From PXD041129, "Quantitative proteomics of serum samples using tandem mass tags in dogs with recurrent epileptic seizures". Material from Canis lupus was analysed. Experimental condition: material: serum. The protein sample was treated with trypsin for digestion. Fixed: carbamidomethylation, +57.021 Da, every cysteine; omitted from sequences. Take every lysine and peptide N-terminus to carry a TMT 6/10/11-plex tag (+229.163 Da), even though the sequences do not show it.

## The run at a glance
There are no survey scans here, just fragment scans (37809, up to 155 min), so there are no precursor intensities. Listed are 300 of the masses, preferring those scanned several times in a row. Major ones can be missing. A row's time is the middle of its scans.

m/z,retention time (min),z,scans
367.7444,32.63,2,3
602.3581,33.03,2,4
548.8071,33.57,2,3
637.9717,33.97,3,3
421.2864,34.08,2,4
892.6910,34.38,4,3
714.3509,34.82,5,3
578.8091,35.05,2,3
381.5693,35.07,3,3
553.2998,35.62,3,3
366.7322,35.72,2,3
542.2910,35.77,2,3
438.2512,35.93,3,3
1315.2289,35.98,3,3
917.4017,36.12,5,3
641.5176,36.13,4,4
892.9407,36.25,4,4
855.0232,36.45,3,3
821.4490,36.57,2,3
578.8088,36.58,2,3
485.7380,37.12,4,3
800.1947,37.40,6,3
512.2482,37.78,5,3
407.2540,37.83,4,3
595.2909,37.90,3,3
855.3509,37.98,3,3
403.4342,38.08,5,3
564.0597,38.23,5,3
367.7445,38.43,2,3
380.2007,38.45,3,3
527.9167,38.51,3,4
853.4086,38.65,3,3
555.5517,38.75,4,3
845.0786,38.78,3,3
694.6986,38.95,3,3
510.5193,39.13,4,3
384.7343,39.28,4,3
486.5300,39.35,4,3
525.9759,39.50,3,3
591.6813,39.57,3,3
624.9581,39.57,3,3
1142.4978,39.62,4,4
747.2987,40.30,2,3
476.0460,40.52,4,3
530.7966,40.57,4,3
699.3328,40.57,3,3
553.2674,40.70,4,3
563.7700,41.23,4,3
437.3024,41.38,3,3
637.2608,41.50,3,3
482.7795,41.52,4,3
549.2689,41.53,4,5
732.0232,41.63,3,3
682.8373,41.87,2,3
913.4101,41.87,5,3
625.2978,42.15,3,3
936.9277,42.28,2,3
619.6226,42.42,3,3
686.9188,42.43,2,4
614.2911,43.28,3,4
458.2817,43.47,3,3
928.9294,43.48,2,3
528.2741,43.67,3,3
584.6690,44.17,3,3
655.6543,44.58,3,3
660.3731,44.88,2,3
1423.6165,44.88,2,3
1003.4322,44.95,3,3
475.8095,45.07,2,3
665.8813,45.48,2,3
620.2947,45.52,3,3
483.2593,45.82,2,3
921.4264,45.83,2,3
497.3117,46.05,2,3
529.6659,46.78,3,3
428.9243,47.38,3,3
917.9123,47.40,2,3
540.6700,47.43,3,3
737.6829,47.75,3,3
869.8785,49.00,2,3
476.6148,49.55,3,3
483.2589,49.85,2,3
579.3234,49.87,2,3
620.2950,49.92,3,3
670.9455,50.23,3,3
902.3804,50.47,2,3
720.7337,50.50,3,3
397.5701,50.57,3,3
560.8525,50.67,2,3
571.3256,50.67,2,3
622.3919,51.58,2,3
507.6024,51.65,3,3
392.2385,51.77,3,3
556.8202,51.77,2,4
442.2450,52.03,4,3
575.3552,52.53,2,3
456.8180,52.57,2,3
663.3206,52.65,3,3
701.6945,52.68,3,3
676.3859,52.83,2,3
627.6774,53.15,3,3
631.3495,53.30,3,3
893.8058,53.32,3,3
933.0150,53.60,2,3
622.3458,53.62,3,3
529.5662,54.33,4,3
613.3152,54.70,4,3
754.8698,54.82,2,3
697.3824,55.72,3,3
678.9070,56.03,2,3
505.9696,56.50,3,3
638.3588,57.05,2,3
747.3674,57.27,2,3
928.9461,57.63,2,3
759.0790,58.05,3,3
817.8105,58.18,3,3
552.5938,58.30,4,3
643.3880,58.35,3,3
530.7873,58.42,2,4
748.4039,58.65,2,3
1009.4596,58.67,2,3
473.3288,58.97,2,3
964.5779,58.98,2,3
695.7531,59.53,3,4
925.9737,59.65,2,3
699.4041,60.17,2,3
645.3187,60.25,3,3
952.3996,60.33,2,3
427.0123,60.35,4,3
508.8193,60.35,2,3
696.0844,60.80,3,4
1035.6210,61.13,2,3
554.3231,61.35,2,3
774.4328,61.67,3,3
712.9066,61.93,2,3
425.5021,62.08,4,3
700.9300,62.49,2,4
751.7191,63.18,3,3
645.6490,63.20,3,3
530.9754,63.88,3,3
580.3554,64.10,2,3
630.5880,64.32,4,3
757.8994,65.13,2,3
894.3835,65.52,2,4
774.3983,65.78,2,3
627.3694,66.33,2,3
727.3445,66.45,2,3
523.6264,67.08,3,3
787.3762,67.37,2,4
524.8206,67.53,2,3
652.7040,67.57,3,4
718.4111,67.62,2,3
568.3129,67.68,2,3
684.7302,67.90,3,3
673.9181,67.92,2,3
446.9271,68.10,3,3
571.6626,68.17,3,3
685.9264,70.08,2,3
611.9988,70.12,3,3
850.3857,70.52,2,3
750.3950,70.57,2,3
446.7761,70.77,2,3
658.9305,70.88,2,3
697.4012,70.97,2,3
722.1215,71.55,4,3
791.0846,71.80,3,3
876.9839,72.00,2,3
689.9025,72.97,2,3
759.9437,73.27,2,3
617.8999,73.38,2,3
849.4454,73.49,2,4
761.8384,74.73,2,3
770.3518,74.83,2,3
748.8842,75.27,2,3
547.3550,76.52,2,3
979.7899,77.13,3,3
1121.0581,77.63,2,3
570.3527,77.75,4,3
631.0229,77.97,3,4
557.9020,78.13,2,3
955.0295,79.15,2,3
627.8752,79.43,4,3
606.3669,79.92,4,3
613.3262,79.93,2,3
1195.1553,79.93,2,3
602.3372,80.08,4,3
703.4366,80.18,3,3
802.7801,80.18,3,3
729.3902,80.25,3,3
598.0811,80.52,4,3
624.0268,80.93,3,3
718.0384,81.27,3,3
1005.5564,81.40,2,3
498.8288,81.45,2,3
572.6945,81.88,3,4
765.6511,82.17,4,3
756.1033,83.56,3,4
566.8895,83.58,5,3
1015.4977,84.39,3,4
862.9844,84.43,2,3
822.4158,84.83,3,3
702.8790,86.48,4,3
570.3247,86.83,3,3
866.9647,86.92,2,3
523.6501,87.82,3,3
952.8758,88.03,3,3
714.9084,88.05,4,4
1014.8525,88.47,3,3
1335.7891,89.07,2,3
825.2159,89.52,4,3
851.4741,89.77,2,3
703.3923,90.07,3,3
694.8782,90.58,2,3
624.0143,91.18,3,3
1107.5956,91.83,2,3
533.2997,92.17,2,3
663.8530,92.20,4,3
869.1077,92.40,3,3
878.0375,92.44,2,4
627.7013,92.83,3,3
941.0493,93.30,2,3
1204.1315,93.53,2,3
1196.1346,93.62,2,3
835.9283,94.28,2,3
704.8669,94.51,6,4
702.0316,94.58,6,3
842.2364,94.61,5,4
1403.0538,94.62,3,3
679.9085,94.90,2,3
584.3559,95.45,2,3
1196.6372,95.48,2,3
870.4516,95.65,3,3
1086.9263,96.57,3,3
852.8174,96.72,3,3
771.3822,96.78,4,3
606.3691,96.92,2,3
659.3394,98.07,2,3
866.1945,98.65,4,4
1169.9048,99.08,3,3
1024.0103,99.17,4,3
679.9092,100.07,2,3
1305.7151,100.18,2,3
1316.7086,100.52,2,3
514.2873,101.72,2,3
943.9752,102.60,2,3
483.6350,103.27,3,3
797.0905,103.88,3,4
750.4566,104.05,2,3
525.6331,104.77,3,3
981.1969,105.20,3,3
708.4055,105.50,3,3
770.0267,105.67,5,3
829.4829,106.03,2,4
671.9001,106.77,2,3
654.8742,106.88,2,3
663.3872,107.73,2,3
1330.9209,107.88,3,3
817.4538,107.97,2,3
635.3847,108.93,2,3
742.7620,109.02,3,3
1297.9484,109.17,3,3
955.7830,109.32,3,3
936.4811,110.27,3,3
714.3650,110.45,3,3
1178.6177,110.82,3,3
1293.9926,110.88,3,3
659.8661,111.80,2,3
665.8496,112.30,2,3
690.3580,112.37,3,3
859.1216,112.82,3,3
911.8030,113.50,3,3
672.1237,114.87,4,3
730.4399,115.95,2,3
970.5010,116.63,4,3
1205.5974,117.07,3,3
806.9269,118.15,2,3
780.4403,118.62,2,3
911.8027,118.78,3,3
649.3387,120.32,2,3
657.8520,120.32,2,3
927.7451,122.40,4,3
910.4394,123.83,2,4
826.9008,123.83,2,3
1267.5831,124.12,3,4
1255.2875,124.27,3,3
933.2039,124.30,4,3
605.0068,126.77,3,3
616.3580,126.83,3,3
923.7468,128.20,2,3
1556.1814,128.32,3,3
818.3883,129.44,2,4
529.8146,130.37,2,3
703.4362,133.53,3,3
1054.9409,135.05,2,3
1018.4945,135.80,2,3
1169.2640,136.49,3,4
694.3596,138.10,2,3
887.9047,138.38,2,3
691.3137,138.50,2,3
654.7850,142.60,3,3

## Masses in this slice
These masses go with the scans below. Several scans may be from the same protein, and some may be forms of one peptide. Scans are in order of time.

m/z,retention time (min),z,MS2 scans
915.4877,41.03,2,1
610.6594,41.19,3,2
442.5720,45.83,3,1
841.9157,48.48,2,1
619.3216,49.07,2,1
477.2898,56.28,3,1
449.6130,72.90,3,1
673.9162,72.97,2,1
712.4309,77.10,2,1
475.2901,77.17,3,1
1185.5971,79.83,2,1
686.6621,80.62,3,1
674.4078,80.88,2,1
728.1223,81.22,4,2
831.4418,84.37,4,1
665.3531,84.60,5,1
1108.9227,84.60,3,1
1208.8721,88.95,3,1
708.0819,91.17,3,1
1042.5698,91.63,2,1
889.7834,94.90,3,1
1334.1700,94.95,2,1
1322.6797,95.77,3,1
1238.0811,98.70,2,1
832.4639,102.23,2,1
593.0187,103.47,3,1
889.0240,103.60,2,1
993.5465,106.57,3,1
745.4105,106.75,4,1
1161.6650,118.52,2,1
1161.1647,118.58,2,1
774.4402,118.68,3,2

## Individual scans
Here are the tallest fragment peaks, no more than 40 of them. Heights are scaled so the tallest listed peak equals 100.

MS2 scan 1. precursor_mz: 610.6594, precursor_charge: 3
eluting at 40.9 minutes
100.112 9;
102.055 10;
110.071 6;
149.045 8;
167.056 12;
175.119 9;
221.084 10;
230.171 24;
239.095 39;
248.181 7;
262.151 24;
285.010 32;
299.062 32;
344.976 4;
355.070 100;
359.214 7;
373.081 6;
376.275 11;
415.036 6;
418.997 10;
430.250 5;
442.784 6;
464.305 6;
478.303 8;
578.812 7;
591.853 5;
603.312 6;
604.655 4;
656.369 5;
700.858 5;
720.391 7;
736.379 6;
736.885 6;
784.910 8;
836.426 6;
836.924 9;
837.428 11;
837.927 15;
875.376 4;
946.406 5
Interpreted peaks:
  175.12 y(1)
  262.15 y(2)
  875.38 y(7)
  946.41 y(8)
  700.86 y(10)^2+
  736.38 y(11)^2+
  359.21 b(1)
  430.25 b(2)
  442.78 b(4)^2+
  478.30 b(5)^2+
  720.39 b(9)^2+
  784.91 b(10)^2+
  604.66 prec-H2O^3+
  102.06 immonium E
  230.17 cleaved tag
  736.89 y(11)^2+ isotope
Assignment: EAPKAPEEEESR - 0.99
Protein: C4a anaphylatoxin (LOC481722, A0A8P0PB17)

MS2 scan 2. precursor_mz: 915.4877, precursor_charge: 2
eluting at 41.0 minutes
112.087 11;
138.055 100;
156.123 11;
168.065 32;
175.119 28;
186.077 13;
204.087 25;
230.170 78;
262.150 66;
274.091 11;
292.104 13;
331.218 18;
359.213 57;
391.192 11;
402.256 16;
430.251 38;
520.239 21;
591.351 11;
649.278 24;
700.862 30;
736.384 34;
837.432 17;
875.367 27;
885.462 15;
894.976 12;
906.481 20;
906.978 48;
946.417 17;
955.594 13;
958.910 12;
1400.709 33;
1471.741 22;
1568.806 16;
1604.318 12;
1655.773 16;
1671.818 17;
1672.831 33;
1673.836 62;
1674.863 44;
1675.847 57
Same neutral mass as scan 1, in a different charge state and at about the same time. Shared peaks include that scan's b(1), b(2), y(1), y(2), y(7), y(8), y(10)^2+ and y(11)^2+.
Interpreted peaks:
  175.12 y(1)
  262.15 y(2)
  391.19 y(3)
  520.24 y(4)
  649.28 y(5)
  875.37 y(7)
  946.42 y(8)
  1400.71 y(10)
  700.86 y(10)^2+
  1471.74 y(11)
  736.38 y(11)^2+
  359.21 b(1)
  430.25 b(2)
  955.59 b(5)
  591.35 b(7)^2+
  1568.81 b(10)
  331.22 a(1)
  402.26 a(2)
  906.48 prec-H2O^2+
  906.98 prec-NH3^2+
  112.09 immonium R-NH3
  230.17 cleaved tag
Assignment: EAPKAPEEEESR - 0.99
Protein: C4a anaphylatoxin (LOC481722, A0A8P0PB17)

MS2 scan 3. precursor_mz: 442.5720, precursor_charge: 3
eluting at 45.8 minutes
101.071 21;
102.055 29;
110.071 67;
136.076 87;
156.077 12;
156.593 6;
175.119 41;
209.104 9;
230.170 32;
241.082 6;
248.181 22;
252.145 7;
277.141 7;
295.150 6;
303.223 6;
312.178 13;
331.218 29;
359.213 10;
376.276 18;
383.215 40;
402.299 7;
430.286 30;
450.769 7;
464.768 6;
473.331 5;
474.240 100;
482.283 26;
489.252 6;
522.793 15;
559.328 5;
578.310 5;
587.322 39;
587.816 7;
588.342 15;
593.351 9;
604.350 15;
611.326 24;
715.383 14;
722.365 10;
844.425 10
Interpreted peaks:
  175.12 y(1)
  312.18 y(2)
  156.59 y(2)^2+
  383.22 y(3)
  482.28 y(4)
  611.33 y(5)
  359.21 b(1)
  474.24 b(2)
  587.32 b(3)
  715.38 b(4)
  844.43 b(5)
  295.15 y(2)-NH3
  722.37 y(6)-NH3
  331.22 a(1)
  559.33 a(3)
  209.10 internal AH
  101.07 immonium Q
  102.06 immonium E
  110.07 immonium H
  230.17 cleaved tag
Assignment: EDLQEVAHR - 0.99
Protein: C4a anaphylatoxin (LOC481722, A0A8P0PB17)

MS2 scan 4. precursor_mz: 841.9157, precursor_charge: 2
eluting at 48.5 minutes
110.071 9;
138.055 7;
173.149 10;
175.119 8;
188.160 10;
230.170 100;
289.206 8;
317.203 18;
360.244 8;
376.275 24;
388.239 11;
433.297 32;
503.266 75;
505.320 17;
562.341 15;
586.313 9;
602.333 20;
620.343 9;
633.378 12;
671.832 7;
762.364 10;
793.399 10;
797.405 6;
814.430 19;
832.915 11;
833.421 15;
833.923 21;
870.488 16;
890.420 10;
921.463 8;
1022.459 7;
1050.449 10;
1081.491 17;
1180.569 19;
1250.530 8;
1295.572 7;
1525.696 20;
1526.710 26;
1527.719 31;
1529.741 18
Interpreted peaks:
  376.28 y(1)
  433.30 y(2)
  562.34 y(3)
  633.38 y(4)
  793.40 y(5)
  921.46 y(6)
  1081.49 y(7)
  1180.57 y(8)
  1295.57 y(9)
  317.20 b(1)
  388.24 b(2)
  503.27 b(3)
  602.33 b(4)
  762.36 b(5)
  890.42 b(6)
  1050.45 b(7)
  1250.53 b(9)
  289.21 a(1)
  360.24 a(2)
  1022.46 a(7)
  832.92 prec-H2O^2+
  230.17 cleaved tag
  833.42 prec-H2O^2+ isotope
  833.92 prec-H2O^2+ 2nd isotope
Assignment: SADVCQCAEGK - 0.99
Protein: C4a anaphylatoxin (LOC481722, A0A8P0PB17)

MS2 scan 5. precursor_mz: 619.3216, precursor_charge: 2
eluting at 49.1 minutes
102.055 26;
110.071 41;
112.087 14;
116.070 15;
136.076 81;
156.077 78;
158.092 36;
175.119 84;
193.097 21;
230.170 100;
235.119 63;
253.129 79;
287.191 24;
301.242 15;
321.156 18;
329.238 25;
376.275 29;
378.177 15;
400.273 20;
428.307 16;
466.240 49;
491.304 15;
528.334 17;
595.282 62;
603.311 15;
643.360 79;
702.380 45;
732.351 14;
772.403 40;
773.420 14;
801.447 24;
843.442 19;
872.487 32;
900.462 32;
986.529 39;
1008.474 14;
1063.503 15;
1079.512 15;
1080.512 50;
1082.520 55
Interpreted peaks:
  175.12 y(1)
  466.24 y(4)
  595.28 y(5)
  287.19 b(1)
  400.27 b(2)
  528.33 b(3)
  643.36 b(4)
  772.40 b(5)
  843.44 b(6)
  900.46 b(7)
  158.09 y(1)-NH3
  321.16 y(2)-NH3
  378.18 y(3)-NH3
  102.06 immonium E
  112.09 immonium R-NH3
  136.08 immonium Y
  230.17 cleaved tag
Assignment: GLQDEAGYR - 0.99
Protein: C4a anaphylatoxin (LOC481722, A0A8P0PB17)

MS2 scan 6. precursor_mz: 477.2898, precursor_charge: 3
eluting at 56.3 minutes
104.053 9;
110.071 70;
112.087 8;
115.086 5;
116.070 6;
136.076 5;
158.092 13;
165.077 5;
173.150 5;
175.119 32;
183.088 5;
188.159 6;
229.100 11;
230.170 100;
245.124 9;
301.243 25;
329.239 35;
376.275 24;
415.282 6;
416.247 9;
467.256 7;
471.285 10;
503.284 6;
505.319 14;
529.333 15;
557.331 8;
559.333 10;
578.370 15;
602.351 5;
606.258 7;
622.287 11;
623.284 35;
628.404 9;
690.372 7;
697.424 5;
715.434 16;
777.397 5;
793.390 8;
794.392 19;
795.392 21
Interpreted peaks:
  376.28 y(1)
  578.37 y(3)
  416.25 b(1)
  529.33 b(2)
  628.40 b(3)
  715.43 b(4)
  697.42 b(4)-H2O
  471.29 prec-H2O^3+
  110.07 immonium H
  230.17 cleaved tag
Assignment: WIVSHTTK - 0.99
Protein: C4a anaphylatoxin (LOC481722, A0A8P0PB17)

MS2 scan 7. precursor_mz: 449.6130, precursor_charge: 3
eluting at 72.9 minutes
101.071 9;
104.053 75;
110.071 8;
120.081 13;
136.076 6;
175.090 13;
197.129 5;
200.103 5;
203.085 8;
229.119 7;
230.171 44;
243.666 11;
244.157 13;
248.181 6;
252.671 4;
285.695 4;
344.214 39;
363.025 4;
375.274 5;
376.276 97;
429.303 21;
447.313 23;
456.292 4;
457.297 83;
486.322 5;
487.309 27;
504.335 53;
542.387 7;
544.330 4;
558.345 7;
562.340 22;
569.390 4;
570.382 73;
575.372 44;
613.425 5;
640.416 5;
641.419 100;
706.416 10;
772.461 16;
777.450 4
Interpreted peaks:
  376.28 y(1)
  504.34 y(2)
  252.67 y(2)^2+
  575.37 y(3)
  706.42 y(4)
  777.45 y(5)
  344.21 b(1)
  457.30 b(2)
  570.38 b(3)
  641.42 b(4)
  772.46 b(5)
  486.32 y(2)-H2O
  487.31 y(2)-NH3
  244.16 y(2)-NH3^2+
  558.35 y(3)-NH3
  429.30 a(2)
  542.39 a(3)
  613.43 a(4)
  175.09 internal AM-CO
  200.10 internal AQ
  203.09 internal AM
  101.07 immonium Q
  104.05 immonium M
  230.17 cleaved tag
Assignment: NLLAMAQK - 0.99
Protein: C4a anaphylatoxin (LOC481722, A0A8P0PB17)

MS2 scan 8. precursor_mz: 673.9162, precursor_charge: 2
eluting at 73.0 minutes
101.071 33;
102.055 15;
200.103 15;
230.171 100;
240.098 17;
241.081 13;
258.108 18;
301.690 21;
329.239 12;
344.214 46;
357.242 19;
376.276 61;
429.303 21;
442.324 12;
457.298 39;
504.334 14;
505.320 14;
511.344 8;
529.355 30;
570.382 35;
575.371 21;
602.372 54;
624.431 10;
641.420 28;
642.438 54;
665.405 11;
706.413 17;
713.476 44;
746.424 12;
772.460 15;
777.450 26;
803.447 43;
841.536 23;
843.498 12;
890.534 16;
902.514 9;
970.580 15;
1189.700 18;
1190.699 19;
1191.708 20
Same neutral mass as scan 7, at another charge and at about the same time. Recurring here: scan 7's b(3), b(4), b(5), y(1), y(2), y(3), y(4) and y(5).
Interpreted peaks:
  376.28 y(1)
  504.33 y(2)
  575.37 y(3)
  706.41 y(4)
  777.45 y(5)
  890.53 y(6)
  344.21 b(1)
  457.30 b(2)
  570.38 b(3)
  641.42 b(4)
  772.46 b(5)
  843.50 b(6)
  429.30 a(2)
  665.41 prec-NH3^2+
  101.07 immonium Q
  230.17 cleaved tag
Assignment: NLLAMAQK - 0.99
Protein: C4a anaphylatoxin (LOC481722, A0A8P0PB17)

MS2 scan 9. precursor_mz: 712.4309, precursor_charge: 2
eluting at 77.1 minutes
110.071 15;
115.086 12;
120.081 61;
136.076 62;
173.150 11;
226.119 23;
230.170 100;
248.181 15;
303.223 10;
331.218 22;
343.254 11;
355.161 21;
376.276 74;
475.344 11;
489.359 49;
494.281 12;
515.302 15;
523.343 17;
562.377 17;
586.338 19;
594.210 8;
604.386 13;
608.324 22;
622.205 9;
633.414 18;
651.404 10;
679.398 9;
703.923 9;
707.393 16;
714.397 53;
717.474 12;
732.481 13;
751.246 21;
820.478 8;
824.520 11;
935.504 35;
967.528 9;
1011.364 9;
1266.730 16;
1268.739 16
Interpreted peaks:
  376.28 y(1)
  489.36 y(2)
  604.39 y(3)
  717.47 y(4)
  331.22 b(1)
  494.28 b(2)
  608.32 b(3)
  707.39 b(4)
  820.48 b(5)
  935.50 b(6)
  303.22 a(1)
  679.40 a(4)
  703.92 prec-NH3^2+
  136.08 immonium Y
  230.17 cleaved tag
Assignment: TYNVLDLK - 0.99
Protein: C4a anaphylatoxin (LOC481722, A0A8P0PB17)

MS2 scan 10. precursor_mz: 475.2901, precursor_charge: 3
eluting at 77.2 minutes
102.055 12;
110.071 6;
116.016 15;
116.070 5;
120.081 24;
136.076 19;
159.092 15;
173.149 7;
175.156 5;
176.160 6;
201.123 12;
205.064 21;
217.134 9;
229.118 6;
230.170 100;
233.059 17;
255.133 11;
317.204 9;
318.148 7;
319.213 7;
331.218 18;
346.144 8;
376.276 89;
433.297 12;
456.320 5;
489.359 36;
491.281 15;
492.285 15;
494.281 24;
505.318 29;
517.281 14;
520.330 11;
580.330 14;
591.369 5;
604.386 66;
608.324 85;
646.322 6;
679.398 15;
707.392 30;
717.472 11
The same neutral mass as scan 9, in a different charge state and at about the same time. Shared peaks include that scan's b(1), b(2), b(3), b(4), y(1), y(2), y(3) and y(4).
Interpreted peaks:
  376.28 y(1)
  489.36 y(2)
  604.39 y(3)
  717.47 y(4)
  331.22 b(1)
  494.28 b(2)
  608.32 b(3)
  707.39 b(4)
  580.33 a(3)
  679.40 a(4)
  201.12 internal LD-CO
  229.12 internal LD
  136.08 immonium Y
  230.17 cleaved tag
Assignment: TYNVLDLK - 0.99
Protein: C4a anaphylatoxin (LOC481722, A0A8P0PB17)

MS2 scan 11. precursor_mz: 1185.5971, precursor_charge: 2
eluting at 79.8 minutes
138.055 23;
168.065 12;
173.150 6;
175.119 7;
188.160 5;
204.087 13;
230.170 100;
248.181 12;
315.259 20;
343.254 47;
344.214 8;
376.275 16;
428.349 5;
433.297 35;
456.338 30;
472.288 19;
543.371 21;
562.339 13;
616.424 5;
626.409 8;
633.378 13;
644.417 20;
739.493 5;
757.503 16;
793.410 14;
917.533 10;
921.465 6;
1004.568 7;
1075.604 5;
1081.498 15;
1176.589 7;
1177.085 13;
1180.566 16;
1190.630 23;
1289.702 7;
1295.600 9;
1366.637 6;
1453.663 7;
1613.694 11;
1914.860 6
Relative to scan 4, this peptide measures about 687.36 Da heavier. Shared peaks include that scan's y(2), y(3), y(4), y(5), y(6), y(7), y(8) and y(9). Shifted by that mass: scan 4's b(1) to 1004.57 (b(7) here), b(2) to 1075.60 (b(8) here), b(3) to 1190.63 (b(9) here), b(4) to 1289.70 (b(10) here).
Interpreted peaks:
  376.28 y(1)
  433.30 y(2)
  562.34 y(3)
  633.38 y(4)
  793.41 y(5)
  921.47 y(6)
  1081.50 y(7)
  1180.57 y(8)
  1295.60 y(9)
  1366.64 y(10)
  1453.66 y(11)
  1613.69 y(12)
  1914.86 y(15)
  343.25 b(1)
  456.34 b(2)
  543.37 b(3)
  644.42 b(4)
  757.50 b(5)
  917.53 b(6)
  1004.57 b(7)
  1075.60 b(8)
  1190.63 b(9)
  1289.70 b(10)
  626.41 b(4)-H2O
  739.49 b(5)-H2O
  315.26 a(1)
  428.35 a(2)
  616.42 a(4)
  1176.59 prec-H2O^2+
  1177.09 prec-NH3^2+
  230.17 cleaved tag
Assignment: LLSTLCSADVCQCAEGK - 0.99
Protein: C4a anaphylatoxin (LOC481722, A0A8P0PB17)

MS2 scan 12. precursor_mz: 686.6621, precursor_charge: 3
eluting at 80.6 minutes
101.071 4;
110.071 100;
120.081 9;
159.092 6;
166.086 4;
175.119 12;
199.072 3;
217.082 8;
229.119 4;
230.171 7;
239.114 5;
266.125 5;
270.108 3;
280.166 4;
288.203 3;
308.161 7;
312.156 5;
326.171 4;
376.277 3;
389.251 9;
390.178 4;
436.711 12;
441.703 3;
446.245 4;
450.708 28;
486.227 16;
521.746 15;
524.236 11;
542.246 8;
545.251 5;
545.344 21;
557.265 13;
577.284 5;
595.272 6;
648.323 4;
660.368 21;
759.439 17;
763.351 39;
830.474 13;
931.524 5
Interpreted peaks:
  166.09 y(1)
  545.25 y(5)
  446.25 b(2)
  577.28 b(3)
  648.32 b(4)
  763.35 b(5)
  450.71 b(6)^2+
  486.23 b(7)^2+
  521.75 b(8)^2+
  557.27 b(9)^2+
  390.18 y(4)-H2O
  441.70 b(6)-H2O^2+
  239.11 internal TH
  266.13 internal HQ
  101.07 immonium Q
  110.07 immonium H
  120.08 immonium F
  159.09 immonium W
  230.17 cleaved tag
Assignment: SEMADHAAAWLTHQGGF - 0.99
Protein: C4a anaphylatoxin (LOC481722, A0A8P0PB17)

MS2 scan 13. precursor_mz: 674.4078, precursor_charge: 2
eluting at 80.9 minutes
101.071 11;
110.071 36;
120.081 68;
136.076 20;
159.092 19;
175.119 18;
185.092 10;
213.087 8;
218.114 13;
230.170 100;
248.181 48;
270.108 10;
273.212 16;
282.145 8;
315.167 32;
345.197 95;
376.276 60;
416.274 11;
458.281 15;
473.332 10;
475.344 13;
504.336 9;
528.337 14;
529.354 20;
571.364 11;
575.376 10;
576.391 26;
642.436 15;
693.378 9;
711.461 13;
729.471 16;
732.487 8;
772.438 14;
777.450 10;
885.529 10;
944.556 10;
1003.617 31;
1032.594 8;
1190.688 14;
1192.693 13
Against scan 8, this peptide measures about 0.98 Da heavier. Shared peaks include scan 8's y(1), y(2), y(3) and y(5). Shifted by that mass: scan 8's b(1) to 345.20, b(2) to 458.28, b(3) to 571.36.
Interpreted peaks:
  376.28 y(1)
  504.34 y(2)
  575.38 y(3)
  777.45 y(5)
  1003.62 y(7)
  345.20 b(1)
  458.28 b(2)
  571.36 b(3)
  101.07 immonium Q
  230.17 cleaved tag
Assignment: N(+0.98)LLAMAQK - 0.99
Protein: C4a anaphylatoxin (LOC481722, A0A8P0PB17)

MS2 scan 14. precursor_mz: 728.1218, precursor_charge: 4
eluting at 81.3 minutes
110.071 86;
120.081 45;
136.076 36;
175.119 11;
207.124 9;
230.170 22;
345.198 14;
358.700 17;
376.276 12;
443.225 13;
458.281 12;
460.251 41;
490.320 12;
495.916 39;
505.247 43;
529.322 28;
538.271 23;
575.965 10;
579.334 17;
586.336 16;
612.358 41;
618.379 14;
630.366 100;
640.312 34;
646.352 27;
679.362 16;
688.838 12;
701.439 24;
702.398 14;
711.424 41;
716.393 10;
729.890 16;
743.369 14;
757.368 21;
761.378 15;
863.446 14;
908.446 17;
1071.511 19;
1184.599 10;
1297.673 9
Interpreted peaks:
  175.12 y(1)
  460.25 y(4)
  646.35 y(6)
  761.38 y(7)
  908.45 y(8)
  1071.51 y(9)
  1184.60 y(10)
  1297.67 y(11)
  579.33 b(3)
  716.39 b(4)
  358.70 b(4)^2+
  640.31 b(9)^2+
  688.84 b(10)^2+
  757.37 b(11)^2+
  505.25 b(11)^3+
  538.27 b(12)^3+
  575.97 b(13)^3+
  443.23 y(4)-NH3
  743.37 y(7)-H2O
  110.07 immonium H
  120.08 immonium F
  136.08 immonium Y
  230.17 cleaved tag
Assignment: YVSHFETEGPHVLLYFDSVPTSR - 0.99
Protein: C4a anaphylatoxin (LOC481722, A0A8P0PB17)

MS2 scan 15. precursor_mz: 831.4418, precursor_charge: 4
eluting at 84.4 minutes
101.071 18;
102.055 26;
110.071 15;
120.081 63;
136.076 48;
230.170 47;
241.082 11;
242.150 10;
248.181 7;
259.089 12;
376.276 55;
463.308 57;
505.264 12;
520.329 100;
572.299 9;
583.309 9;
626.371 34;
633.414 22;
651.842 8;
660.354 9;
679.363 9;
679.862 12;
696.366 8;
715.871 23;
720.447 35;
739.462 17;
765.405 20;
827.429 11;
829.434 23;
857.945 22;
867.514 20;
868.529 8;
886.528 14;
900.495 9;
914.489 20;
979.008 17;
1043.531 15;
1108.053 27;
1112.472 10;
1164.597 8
Interpreted peaks:
  376.28 y(1)
  463.31 y(2)
  520.33 y(3)
  633.41 y(4)
  720.45 y(5)
  867.51 y(6)
  583.31 b(3)
  651.84 b(9)^2+
  715.87 b(10)^2+
  765.41 b(11)^2+
  829.43 b(12)^2+
  857.95 b(13)^2+
  572.30 b(13)^3+
  914.49 b(14)^2+
  979.01 b(15)^2+
  1043.53 b(16)^2+
  1108.05 b(17)^2+
  1164.60 b(18)^2+
  242.15 internal LQ
  101.07 immonium Q
  102.06 immonium E
  110.07 immonium H
  120.08 immonium F
  230.17 cleaved tag
Assignment: SHELQLNNHQVQGLEEELQFSLGSK - 0.99
Protein: C4a anaphylatoxin (LOC481722, A0A8P0PB17)

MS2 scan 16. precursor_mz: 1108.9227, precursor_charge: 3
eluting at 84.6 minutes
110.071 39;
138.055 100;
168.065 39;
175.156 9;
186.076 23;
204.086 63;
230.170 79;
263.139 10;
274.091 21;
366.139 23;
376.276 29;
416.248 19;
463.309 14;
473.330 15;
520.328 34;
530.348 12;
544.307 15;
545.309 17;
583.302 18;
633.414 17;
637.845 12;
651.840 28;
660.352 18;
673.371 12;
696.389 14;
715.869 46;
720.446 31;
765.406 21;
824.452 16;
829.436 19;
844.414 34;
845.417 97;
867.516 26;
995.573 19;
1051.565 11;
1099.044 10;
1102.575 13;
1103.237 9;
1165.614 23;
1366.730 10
Interpreted peaks:
  376.28 y(1)
  463.31 y(2)
  520.33 y(3)
  633.41 y(4)
  720.45 y(5)
  867.52 y(6)
  995.57 y(7)
  1366.73 y(10)
  583.30 b(3)
  696.39 b(4)
  824.45 b(5)
  1051.57 b(7)
  1165.61 b(8)
  651.84 b(9)^2+
  715.87 b(10)^2+
  765.41 b(11)^2+
  829.44 b(12)^2+
  1099.04 b(17)-H2O^2+
  1102.58 prec-NH3^3+
  110.07 immonium H
  230.17 cleaved tag
Assignment: SHELQLNNHQVQGLEEELQFSLGSK isolated at M+2 - 0.99
Protein: C4a anaphylatoxin (LOC481722, A0A8P0PB17)

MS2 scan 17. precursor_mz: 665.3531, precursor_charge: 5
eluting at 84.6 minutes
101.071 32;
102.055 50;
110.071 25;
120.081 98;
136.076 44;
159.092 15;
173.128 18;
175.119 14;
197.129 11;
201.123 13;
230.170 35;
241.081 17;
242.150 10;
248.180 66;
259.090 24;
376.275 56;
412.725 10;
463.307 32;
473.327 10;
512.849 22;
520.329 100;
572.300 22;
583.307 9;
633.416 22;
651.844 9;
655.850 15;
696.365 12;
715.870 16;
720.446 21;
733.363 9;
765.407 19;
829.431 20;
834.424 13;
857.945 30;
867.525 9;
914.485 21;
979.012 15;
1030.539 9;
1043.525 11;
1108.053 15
The same neutral mass as scan 15, in a different charge state and at about the same time. Shared peaks include that scan's b(16)^2+, b(17)^2+, y(1), y(2), y(3), y(4), y(5) and y(6).
Interpreted peaks:
  376.28 y(1)
  463.31 y(2)
  520.33 y(3)
  633.42 y(4)
  720.45 y(5)
  867.53 y(6)
  583.31 b(3)
  412.73 b(5)^2+
  651.84 b(9)^2+
  715.87 b(10)^2+
  765.41 b(11)^2+
  829.43 b(12)^2+
  857.95 b(13)^2+
  572.30 b(13)^3+
  914.49 b(14)^2+
  979.01 b(15)^2+
  1043.53 b(16)^2+
  1108.05 b(17)^2+
  173.13 internal SL-CO
  201.12 internal SL
  241.08 internal EE-H2O
  242.15 internal LQ
  259.09 internal EE
  101.07 immonium Q
  102.06 immonium E
  110.07 immonium H
  120.08 immonium F
  230.17 cleaved tag
Assignment: SHELQLNNHQVQGLEEELQFSLGSK - 0.99
Protein: C4a anaphylatoxin (LOC481722, A0A8P0PB17)

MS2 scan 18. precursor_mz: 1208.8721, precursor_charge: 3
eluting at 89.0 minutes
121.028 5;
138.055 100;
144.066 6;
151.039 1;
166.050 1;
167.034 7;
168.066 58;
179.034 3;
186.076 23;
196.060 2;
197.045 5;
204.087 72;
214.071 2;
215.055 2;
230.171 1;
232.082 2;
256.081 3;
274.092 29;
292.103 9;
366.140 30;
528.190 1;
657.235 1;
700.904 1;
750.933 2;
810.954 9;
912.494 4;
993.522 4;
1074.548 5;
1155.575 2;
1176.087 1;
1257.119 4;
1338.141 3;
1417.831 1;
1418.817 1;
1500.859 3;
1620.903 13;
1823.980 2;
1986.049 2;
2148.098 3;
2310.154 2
Interpreted peaks: -
Assignment: no peptide assigned

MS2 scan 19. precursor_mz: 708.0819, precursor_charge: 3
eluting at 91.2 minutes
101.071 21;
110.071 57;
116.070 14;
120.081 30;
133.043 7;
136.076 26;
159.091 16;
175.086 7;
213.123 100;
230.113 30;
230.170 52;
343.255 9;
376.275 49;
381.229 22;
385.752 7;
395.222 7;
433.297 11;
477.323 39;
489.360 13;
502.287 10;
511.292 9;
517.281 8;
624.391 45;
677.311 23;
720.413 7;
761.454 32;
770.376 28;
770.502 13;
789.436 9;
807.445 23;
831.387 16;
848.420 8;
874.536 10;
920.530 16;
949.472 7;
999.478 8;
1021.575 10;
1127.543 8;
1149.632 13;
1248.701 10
Interpreted peaks:
  376.28 y(1)
  477.32 y(2)
  624.39 y(3)
  761.45 y(4)
  381.23 y(4)^2+
  874.54 y(5)
  343.26 b(1)
  720.41 b(4)
  807.45 b(5)
  920.53 b(6)
  1021.58 b(7)
  1149.63 b(8)
  1248.70 b(9)
  789.44 b(5)-H2O
  230.11 internal TQ
  101.07 immonium Q
  110.07 immonium H
  120.08 immonium F
  230.17 cleaved tag
Assignment: LFETSITQVIHFTK - 0.99
Protein: C4a anaphylatoxin (LOC481722, A0A8P0PB17)

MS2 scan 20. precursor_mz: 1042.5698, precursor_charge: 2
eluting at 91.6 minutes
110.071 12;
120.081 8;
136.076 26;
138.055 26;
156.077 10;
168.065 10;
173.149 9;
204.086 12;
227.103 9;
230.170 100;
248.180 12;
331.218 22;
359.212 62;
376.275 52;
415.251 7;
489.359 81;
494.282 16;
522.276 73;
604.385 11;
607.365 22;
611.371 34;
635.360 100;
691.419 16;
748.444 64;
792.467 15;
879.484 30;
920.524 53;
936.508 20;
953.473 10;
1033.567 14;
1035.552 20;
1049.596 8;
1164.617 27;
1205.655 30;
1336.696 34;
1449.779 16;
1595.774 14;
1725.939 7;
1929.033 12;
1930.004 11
Interpreted peaks:
  376.28 y(1)
  489.36 y(2)
  604.39 y(3)
  691.42 y(4)
  792.47 y(5)
  920.52 y(7)
  1035.55 y(8)
  1205.66 y(10)
  1336.70 y(11)
  1449.78 y(12)
  1725.94 y(14)
  359.21 b(1)
  522.28 b(2)
  635.36 b(3)
  748.44 b(4)
  879.48 b(5)
  936.51 b(6)
  1049.60 b(7)
  1164.62 b(8)
  1595.77 b(13)
  331.22 a(1)
  494.28 a(2)
  607.37 a(3)
  1033.57 prec-H2O^2+
  136.08 immonium Y
  230.17 cleaved tag
Assignment: EYLIMGLDGATSDLK - 0.99
Protein: C4a anaphylatoxin (LOC481722, A0A8P0PB17)

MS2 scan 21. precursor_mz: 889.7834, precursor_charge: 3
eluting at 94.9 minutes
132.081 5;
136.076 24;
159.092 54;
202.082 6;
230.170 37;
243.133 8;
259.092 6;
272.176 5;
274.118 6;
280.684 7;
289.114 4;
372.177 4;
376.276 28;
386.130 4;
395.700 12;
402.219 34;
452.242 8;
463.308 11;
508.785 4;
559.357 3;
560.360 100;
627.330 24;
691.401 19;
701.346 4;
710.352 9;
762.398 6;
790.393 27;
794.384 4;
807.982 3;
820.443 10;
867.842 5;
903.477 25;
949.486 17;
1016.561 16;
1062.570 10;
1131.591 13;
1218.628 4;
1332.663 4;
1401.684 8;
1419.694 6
Interpreted peaks:
  376.28 y(1)
  463.31 y(2)
  560.36 y(3)
  280.68 y(3)^2+
  691.40 y(4)
  820.44 y(5)
  949.49 y(6)
  1062.57 y(7)
  794.38 y(18)^3+
  402.22 b(2)
  627.33 b(4)
  790.39 b(5)
  903.48 b(6)
  1016.56 b(7)
  1131.59 b(8)
  1218.63 b(9)
  1332.66 b(10)
  1419.69 b(11)
  1401.68 b(11)-H2O
  762.40 a(5)
  202.08 internal SN
  243.13 internal IE
  259.09 internal EE
  274.12 internal SW
  289.11 internal SNS
  372.18 internal IEE
  136.08 immonium Y
  159.09 immonium W
  230.17 cleaved tag
Assignment: GDPQYLLDSNSWIEEMPSK - 0.99
Protein: C4a anaphylatoxin (LOC481722, A0A8P0PB17)

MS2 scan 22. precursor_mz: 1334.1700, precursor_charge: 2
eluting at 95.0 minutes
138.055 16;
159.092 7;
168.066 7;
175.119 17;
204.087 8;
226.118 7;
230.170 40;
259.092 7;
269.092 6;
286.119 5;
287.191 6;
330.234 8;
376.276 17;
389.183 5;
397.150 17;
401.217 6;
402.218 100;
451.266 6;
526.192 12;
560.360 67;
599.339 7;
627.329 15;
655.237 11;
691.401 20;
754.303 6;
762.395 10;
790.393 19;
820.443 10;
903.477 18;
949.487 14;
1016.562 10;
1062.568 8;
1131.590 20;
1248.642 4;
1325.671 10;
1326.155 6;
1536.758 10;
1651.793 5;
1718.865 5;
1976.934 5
Same neutral mass as scan 21, in a different charge state and at about the same time. The peaks in common include scan 21's b(7), b(8), y(1), y(3), y(4), y(5), y(6) and y(7).
Interpreted peaks:
  376.28 y(1)
  560.36 y(3)
  691.40 y(4)
  820.44 y(5)
  949.49 y(6)
  1062.57 y(7)
  1248.64 y(8)
  1536.76 y(11)
  1651.79 y(12)
  287.19 b(1)
  402.22 b(2)
  627.33 b(4)
  790.39 b(5)
  903.48 b(6)
  1016.56 b(7)
  1131.59 b(8)
  1718.87 b(13)
  1976.93 b(15)
  599.34 a(4)
  762.40 a(5)
  226.12 internal PQ
  259.09 internal EE
  389.18 internal PQY
  159.09 immonium W
  230.17 cleaved tag
Assignment: GDPQYLLDSNSWIEEMPSK - 0.99
Protein: C4a anaphylatoxin (LOC481722, A0A8P0PB17)

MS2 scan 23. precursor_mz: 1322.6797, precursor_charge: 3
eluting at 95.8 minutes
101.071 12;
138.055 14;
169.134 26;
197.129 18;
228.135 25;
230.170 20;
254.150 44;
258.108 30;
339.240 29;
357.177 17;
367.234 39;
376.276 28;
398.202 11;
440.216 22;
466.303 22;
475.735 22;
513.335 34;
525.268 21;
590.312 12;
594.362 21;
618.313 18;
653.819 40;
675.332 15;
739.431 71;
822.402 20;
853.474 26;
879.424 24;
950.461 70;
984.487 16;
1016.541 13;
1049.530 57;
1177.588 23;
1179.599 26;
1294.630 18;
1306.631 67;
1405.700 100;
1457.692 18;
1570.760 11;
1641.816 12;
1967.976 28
Interpreted peaks:
  376.28 y(1)
  513.34 y(2)
  739.43 y(4)
  853.47 y(5)
  1016.54 y(6)
  1179.60 y(7)
  1294.63 y(8)
  1457.69 y(9)
  1641.82 y(11)
  1967.98 y(15)
  984.49 y(15)^2+
  618.31 b(3)
  675.33 b(4)
  822.40 b(5)
  879.42 b(6)
  950.46 b(7)
  1049.53 b(8)
  1177.59 b(9)
  1306.63 b(10)
  1405.70 b(11)
  169.13 internal VP-CO
  197.13 internal VP
  228.14 internal VQ
  254.15 internal PVG
  258.11 internal QE
  357.18 internal VQE
  367.23 internal PVGL
  398.20 internal PASAA
  466.30 internal PVGLV
  594.36 internal PVGLVQ
  101.07 immonium Q
  230.17 cleaved tag
Assignment: ECVGFGAVQEVPVGLVQPASAALYDYYNPEHK - 0.99
Protein: C4a anaphylatoxin (LOC481722, A0A8P0PB17)

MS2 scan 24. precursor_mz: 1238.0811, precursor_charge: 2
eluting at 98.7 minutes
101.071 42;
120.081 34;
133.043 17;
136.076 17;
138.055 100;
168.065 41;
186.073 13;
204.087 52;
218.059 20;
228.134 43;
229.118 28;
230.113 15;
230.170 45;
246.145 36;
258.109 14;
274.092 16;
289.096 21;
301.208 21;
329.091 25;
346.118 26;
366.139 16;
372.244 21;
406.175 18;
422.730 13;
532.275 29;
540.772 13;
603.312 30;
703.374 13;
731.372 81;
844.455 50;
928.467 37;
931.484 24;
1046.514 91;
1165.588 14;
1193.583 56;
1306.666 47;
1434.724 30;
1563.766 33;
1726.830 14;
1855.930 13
Interpreted peaks:
  246.15 y(2)
  406.18 y(3)
  301.21 b(1)
  372.24 b(2)
  532.28 b(3)
  603.31 b(4)
  731.37 b(5)
  844.46 b(6)
  931.48 b(7)
  1046.51 b(8)
  1193.58 b(9)
  1306.67 b(10)
  1434.72 b(11)
  1563.77 b(12)
  1726.83 b(13)
  228.13 y(2)-H2O
  229.12 y(2)-NH3
  703.37 a(5)
  1165.59 a(9)
  218.06 internal GC
  230.11 internal TQ
  258.11 internal QE
  289.10 internal CQ
  346.12 internal QGC
  101.07 immonium Q
  120.08 immonium F
  133.04 immonium C(cam)
  136.08 immonium Y
  230.17 cleaved tag
Assignment: AACAQLSDFLQEYGTQGCQV - 0.99
Protein: C4a anaphylatoxin (LOC481722, A0A8P0PB17)

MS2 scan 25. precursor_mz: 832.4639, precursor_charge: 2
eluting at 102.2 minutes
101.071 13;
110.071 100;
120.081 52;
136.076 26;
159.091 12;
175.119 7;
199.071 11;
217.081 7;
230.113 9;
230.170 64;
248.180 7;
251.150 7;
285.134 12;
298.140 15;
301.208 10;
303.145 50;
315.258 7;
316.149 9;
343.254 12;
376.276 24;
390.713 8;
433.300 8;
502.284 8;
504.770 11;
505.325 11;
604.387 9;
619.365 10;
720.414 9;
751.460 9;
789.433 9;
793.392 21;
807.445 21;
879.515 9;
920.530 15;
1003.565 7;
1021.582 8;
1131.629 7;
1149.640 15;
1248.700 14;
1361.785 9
Compared with scan 19, the neutral mass is about 458.31 Da lighter. Recurring here: scan 19's b(1), b(4), b(5), b(6), b(7), b(8) and b(9). Moved by the same mass: scan 19's y(4) to 303.15 (y(2) here).
Interpreted peaks:
  303.15 y(2)
  343.25 b(1)
  619.37 b(3)
  720.41 b(4)
  807.45 b(5)
  920.53 b(6)
  1021.58 b(7)
  1149.64 b(8)
  1248.70 b(9)
  1361.79 b(10)
  285.13 y(2)-H2O
  789.43 b(5)-H2O
  1003.57 b(7)-H2O
  1131.63 b(8)-H2O
  315.26 a(1)
  230.11 internal TQ
  251.15 internal IH
  101.07 immonium Q
  110.07 immonium H
  120.08 immonium F
  230.17 cleaved tag
Assignment: LFETSITQVIHF - 0.99
Protein: C4a anaphylatoxin (LOC481722, A0A8P0PB17)

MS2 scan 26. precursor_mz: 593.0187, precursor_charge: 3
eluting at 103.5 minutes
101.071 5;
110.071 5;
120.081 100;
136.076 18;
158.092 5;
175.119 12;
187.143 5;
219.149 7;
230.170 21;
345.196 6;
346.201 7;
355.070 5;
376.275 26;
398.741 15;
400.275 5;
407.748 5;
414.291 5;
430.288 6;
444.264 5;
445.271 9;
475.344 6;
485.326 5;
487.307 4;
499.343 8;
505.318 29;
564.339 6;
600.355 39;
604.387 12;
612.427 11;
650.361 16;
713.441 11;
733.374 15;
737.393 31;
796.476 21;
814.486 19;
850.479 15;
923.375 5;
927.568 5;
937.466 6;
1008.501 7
Interpreted peaks:
  175.12 y(1)
  650.36 y(6)
  737.39 y(7)
  850.48 y(8)
  414.29 b(2)
  485.33 b(3)
  600.36 b(4)
  713.44 b(5)
  814.49 b(6)
  927.57 b(7)
  158.09 y(1)-NH3
  796.48 b(6)-H2O
  120.08 immonium F
  230.17 cleaved tag
Assignment: AIADITLLSGFSALR - 0.99
Protein: C4a anaphylatoxin (LOC481722, A0A8P0PB17)

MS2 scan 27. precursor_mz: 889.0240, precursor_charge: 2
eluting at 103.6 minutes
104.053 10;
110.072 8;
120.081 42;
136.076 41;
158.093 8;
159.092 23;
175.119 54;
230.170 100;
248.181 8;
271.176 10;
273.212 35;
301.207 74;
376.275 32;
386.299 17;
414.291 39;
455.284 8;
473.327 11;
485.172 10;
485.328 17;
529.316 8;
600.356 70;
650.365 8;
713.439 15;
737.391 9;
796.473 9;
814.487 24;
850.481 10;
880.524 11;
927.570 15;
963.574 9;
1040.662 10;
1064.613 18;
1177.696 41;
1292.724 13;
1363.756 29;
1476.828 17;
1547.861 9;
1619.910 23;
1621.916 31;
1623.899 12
The same neutral mass as scan 26, in a different charge state and at about the same time. Shared peaks include that scan's b(4), b(5), b(6), b(7), y(1), y(6), y(7) and y(8).
Interpreted peaks:
  175.12 y(1)
  650.37 y(6)
  737.39 y(7)
  850.48 y(8)
  1064.61 y(10)
  1177.70 y(11)
  1292.72 y(12)
  1363.76 y(13)
  301.21 b(1)
  414.29 b(2)
  485.33 b(3)
  600.36 b(4)
  713.44 b(5)
  814.49 b(6)
  927.57 b(7)
  1040.66 b(8)
  158.09 y(1)-NH3
  271.18 y(2)-NH3
  796.47 b(6)-H2O
  273.21 a(1)
  386.30 a(2)
  120.08 immonium F
  230.17 cleaved tag
Assignment: AIADITLLSGFSALR - 0.99
Protein: C4a anaphylatoxin (LOC481722, A0A8P0PB17)

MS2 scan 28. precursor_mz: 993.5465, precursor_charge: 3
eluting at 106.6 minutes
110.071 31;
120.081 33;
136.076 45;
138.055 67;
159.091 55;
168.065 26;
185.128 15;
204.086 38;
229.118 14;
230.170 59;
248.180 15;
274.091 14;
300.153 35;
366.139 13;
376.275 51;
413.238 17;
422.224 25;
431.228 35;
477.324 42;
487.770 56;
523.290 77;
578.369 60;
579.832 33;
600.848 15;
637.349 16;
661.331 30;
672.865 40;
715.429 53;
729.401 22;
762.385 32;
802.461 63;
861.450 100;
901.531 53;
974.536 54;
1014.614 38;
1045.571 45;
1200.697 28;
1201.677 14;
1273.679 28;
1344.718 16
Interpreted peaks:
  376.28 y(1)
  477.32 y(2)
  578.37 y(3)
  715.43 y(4)
  802.46 y(5)
  901.53 y(6)
  1014.61 y(7)
  1200.70 y(8)
  600.85 y(8)^2+
  661.33 b(4)
  762.39 b(5)
  861.45 b(6)
  974.54 b(7)
  1045.57 b(8)
  1273.68 b(10)
  1344.72 b(11)
  185.13 internal IA
  229.12 internal LD
  300.15 internal ALD
  413.24 internal IALD
  110.07 immonium H
  136.08 immonium Y
  159.09 immonium W
  230.17 cleaved tag
Assignment: STQDTVIALDALSAYWIVSHTTK - 0.99
Protein: C4a anaphylatoxin (LOC481722, A0A8P0PB17)

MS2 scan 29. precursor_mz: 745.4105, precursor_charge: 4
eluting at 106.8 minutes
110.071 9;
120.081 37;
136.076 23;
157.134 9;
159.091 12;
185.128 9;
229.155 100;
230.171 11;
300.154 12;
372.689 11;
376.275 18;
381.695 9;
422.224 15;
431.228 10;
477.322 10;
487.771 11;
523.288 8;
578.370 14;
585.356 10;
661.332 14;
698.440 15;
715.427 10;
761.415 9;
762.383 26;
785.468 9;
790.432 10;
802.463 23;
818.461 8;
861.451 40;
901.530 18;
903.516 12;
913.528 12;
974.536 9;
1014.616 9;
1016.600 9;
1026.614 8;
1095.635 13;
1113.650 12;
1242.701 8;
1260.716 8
The same neutral mass as scan 28, in a different charge state and at about the same time. Recurring here: scan 28's b(7), y(1), y(2), y(3), y(4), y(5), y(6) and y(7).
Interpreted peaks:
  376.28 y(1)
  477.32 y(2)
  578.37 y(3)
  715.43 y(4)
  802.46 y(5)
  901.53 y(6)
  1014.62 y(7)
  761.42 y(11)^2+
  661.33 b(4)
  762.38 b(5)
  861.45 b(6)
  974.54 b(7)
  300.15 internal ALD
  110.07 immonium H
  136.08 immonium Y
  159.09 immonium W
  230.17 cleaved tag
Assignment: STQDTVIALDALSAYWIVSHTTK - 0.99
Protein: C4a anaphylatoxin (LOC481722, A0A8P0PB17)

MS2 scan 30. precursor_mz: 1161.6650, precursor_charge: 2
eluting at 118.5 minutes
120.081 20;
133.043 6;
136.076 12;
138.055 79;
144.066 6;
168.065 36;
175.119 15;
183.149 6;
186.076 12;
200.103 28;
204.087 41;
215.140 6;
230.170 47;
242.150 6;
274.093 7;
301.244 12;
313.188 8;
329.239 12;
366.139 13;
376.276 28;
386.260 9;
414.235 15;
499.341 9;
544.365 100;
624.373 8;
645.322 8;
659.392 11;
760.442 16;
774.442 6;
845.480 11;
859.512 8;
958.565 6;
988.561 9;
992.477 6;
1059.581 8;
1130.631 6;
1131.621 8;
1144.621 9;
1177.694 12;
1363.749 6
Interpreted peaks:
  175.12 y(1)
  1177.69 y(11)
  1363.75 y(13)
  329.24 b(1)
  386.26 b(2)
  499.34 b(3)
  774.44 b(6)
  845.48 b(7)
  958.57 b(8)
  1144.62 b(10)
  301.24 a(1)
  120.08 immonium F
  230.17 cleaved tag
Assignment: VGLSGMAIADITLLSGFSALR isolated at M+1 - 0.90
Protein: C4a anaphylatoxin (LOC481722, A0A8P0PB17)

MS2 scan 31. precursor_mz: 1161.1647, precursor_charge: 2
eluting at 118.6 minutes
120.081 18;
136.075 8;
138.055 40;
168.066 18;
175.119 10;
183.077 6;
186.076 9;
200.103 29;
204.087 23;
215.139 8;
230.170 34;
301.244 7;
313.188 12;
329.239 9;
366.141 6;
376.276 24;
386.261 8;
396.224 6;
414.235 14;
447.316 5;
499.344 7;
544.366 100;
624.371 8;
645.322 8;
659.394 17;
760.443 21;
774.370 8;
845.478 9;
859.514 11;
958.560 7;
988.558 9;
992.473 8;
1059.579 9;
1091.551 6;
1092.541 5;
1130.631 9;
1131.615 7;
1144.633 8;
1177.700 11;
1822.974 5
Relative to scan 26, the neutral mass is about 544.28 Da heavier. Recurring here: scan 26's y(1). Shifted by that mass: scan 26's b(2) to 958.56 (b(8) here), b(4) to 1144.63 (b(10) here).
Interpreted peaks:
  175.12 y(1)
  1177.70 y(11)
  1822.97 y(18)
  329.24 b(1)
  386.26 b(2)
  499.34 b(3)
  845.48 b(7)
  958.56 b(8)
  1144.63 b(10)
  301.24 a(1)
  120.08 immonium F
  230.17 cleaved tag
Assignment: VGLSGMAIADITLLSGFSALR - 0.90
Protein: C4a anaphylatoxin (LOC481722, A0A8P0PB17)

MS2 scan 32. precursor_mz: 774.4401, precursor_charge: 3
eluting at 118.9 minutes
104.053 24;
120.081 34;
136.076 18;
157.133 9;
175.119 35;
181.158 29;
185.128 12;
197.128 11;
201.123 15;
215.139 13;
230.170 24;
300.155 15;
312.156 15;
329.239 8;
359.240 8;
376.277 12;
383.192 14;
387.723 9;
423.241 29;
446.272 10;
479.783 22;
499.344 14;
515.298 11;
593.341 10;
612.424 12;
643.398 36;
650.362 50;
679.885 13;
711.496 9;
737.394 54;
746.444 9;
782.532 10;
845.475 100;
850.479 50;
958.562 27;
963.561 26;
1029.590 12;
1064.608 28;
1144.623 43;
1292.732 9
The same neutral mass as scan 31, in a different charge state and at about the same time. The peaks in common include scan 31's b(1), b(3), b(7), b(8), b(10) and y(1).
Interpreted peaks:
  175.12 y(1)
  359.24 y(3)
  446.27 y(4)
  593.34 y(5)
  650.36 y(6)
  737.39 y(7)
  850.48 y(8)
  963.56 y(9)
  1064.61 y(10)
  1292.73 y(12)
  329.24 b(1)
  499.34 b(3)
  643.40 b(5)
  845.48 b(7)
  958.56 b(8)
  1029.59 b(9)
  1144.62 b(10)
  157.13 internal AI-CO
  185.13 internal AI
  197.13 internal IT-H2O
  201.12 internal LS
  215.14 internal IT
  300.16 internal IAD
  104.05 immonium M
  120.08 immonium F
  230.17 cleaved tag
Assignment: VGLSGMAIADITLLSGFSALR - 0.99
Protein: C4a anaphylatoxin (LOC481722, A0A8P0PB17)

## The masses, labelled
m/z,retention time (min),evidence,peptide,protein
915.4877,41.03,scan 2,EAPKAPEEEESR,C4a anaphylatoxin (A0A8P0PB17)
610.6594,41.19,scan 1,EAPKAPEEEESR,C4a anaphylatoxin (A0A8P0PB17)
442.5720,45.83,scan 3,EDLQEVAHR,C4a anaphylatoxin (A0A8P0PB17)
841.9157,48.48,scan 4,SADVCQCAEGK,C4a anaphylatoxin (A0A8P0PB17)
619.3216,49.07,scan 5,GLQDEAGYR,C4a anaphylatoxin (A0A8P0PB17)
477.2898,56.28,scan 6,WIVSHTTK,C4a anaphylatoxin (A0A8P0PB17)
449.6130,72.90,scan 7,NLLAMAQK,C4a anaphylatoxin (A0A8P0PB17)
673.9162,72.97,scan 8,NLLAMAQK,C4a anaphylatoxin (A0A8P0PB17)
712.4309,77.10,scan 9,TYNVLDLK,C4a anaphylatoxin (A0A8P0PB17)
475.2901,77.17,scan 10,TYNVLDLK,C4a anaphylatoxin (A0A8P0PB17)
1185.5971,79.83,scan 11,LLSTLCSADVCQCAEGK,C4a anaphylatoxin (A0A8P0PB17)
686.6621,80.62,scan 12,SEMADHAAAWLTHQGGF,C4a anaphylatoxin (A0A8P0PB17)
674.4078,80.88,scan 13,N(+0.98)LLAMAQK,C4a anaphylatoxin (A0A8P0PB17)
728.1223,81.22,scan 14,YVSHFETEGPHVLLYFDSVPTSR,C4a anaphylatoxin (A0A8P0PB17)
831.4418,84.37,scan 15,SHELQLNNHQVQGLEEELQFSLGSK,C4a anaphylatoxin (A0A8P0PB17)
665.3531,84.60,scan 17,SHELQLNNHQVQGLEEELQFSLGSK,C4a anaphylatoxin (A0A8P0PB17)
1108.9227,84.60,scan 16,SHELQLNNHQVQGLEEELQFSLGSK isolated at M+2,C4a anaphylatoxin (A0A8P0PB17)
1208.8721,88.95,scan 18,not assigned,-
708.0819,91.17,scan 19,LFETSITQVIHFTK,C4a anaphylatoxin (A0A8P0PB17)
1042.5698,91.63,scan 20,EYLIMGLDGATSDLK,C4a anaphylatoxin (A0A8P0PB17)
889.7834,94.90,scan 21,GDPQYLLDSNSWIEEMPSK,C4a anaphylatoxin (A0A8P0PB17)
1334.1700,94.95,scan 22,GDPQYLLDSNSWIEEMPSK,C4a anaphylatoxin (A0A8P0PB17)
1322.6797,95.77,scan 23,ECVGFGAVQEVPVGLVQPASAALYDYYNPEHK,C4a anaphylatoxin (A0A8P0PB17)
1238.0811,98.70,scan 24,AACAQLSDFLQEYGTQGCQV,C4a anaphylatoxin (A0A8P0PB17)
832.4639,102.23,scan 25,LFETSITQVIHF,C4a anaphylatoxin (A0A8P0PB17)
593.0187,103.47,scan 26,AIADITLLSGFSALR,C4a anaphylatoxin (A0A8P0PB17)
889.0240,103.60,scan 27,AIADITLLSGFSALR,C4a anaphylatoxin (A0A8P0PB17)
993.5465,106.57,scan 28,STQDTVIALDALSAYWIVSHTTK,C4a anaphylatoxin (A0A8P0PB17)
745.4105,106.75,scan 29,STQDTVIALDALSAYWIVSHTTK,C4a anaphylatoxin (A0A8P0PB17)
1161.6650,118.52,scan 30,VGLSGMAIADITLLSGFSALR isolated at M+1,C4a anaphylatoxin (A0A8P0PB17)
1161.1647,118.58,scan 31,VGLSGMAIADITLLSGFSALR,C4a anaphylatoxin (A0A8P0PB17)
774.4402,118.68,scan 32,VGLSGMAIADITLLSGFSALR,C4a anaphylatoxin (A0A8P0PB17)

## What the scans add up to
- Scans 1, 2, 3, 4, 5, 6, 7, 8, 9, 10, 11, 12, 13, 14, 15, 16, 17, 19, 20, 21, 22, 23, 24, 25, 26, 27, 28, 29, 30, 31 and 32: 20 peptides of C4a anaphylatoxin (LOC481722, A0A8P0PB17). These scans cover residues 1361-1377, 1433-1449, 1455-1477, 1495-1519, 1537-1544, 1608-1619, 1632-1652, 1665-1719, 1732-1748, 1759-1767, 1796-1809, 1836-1869 and 1879-1898 of its 1898 residues.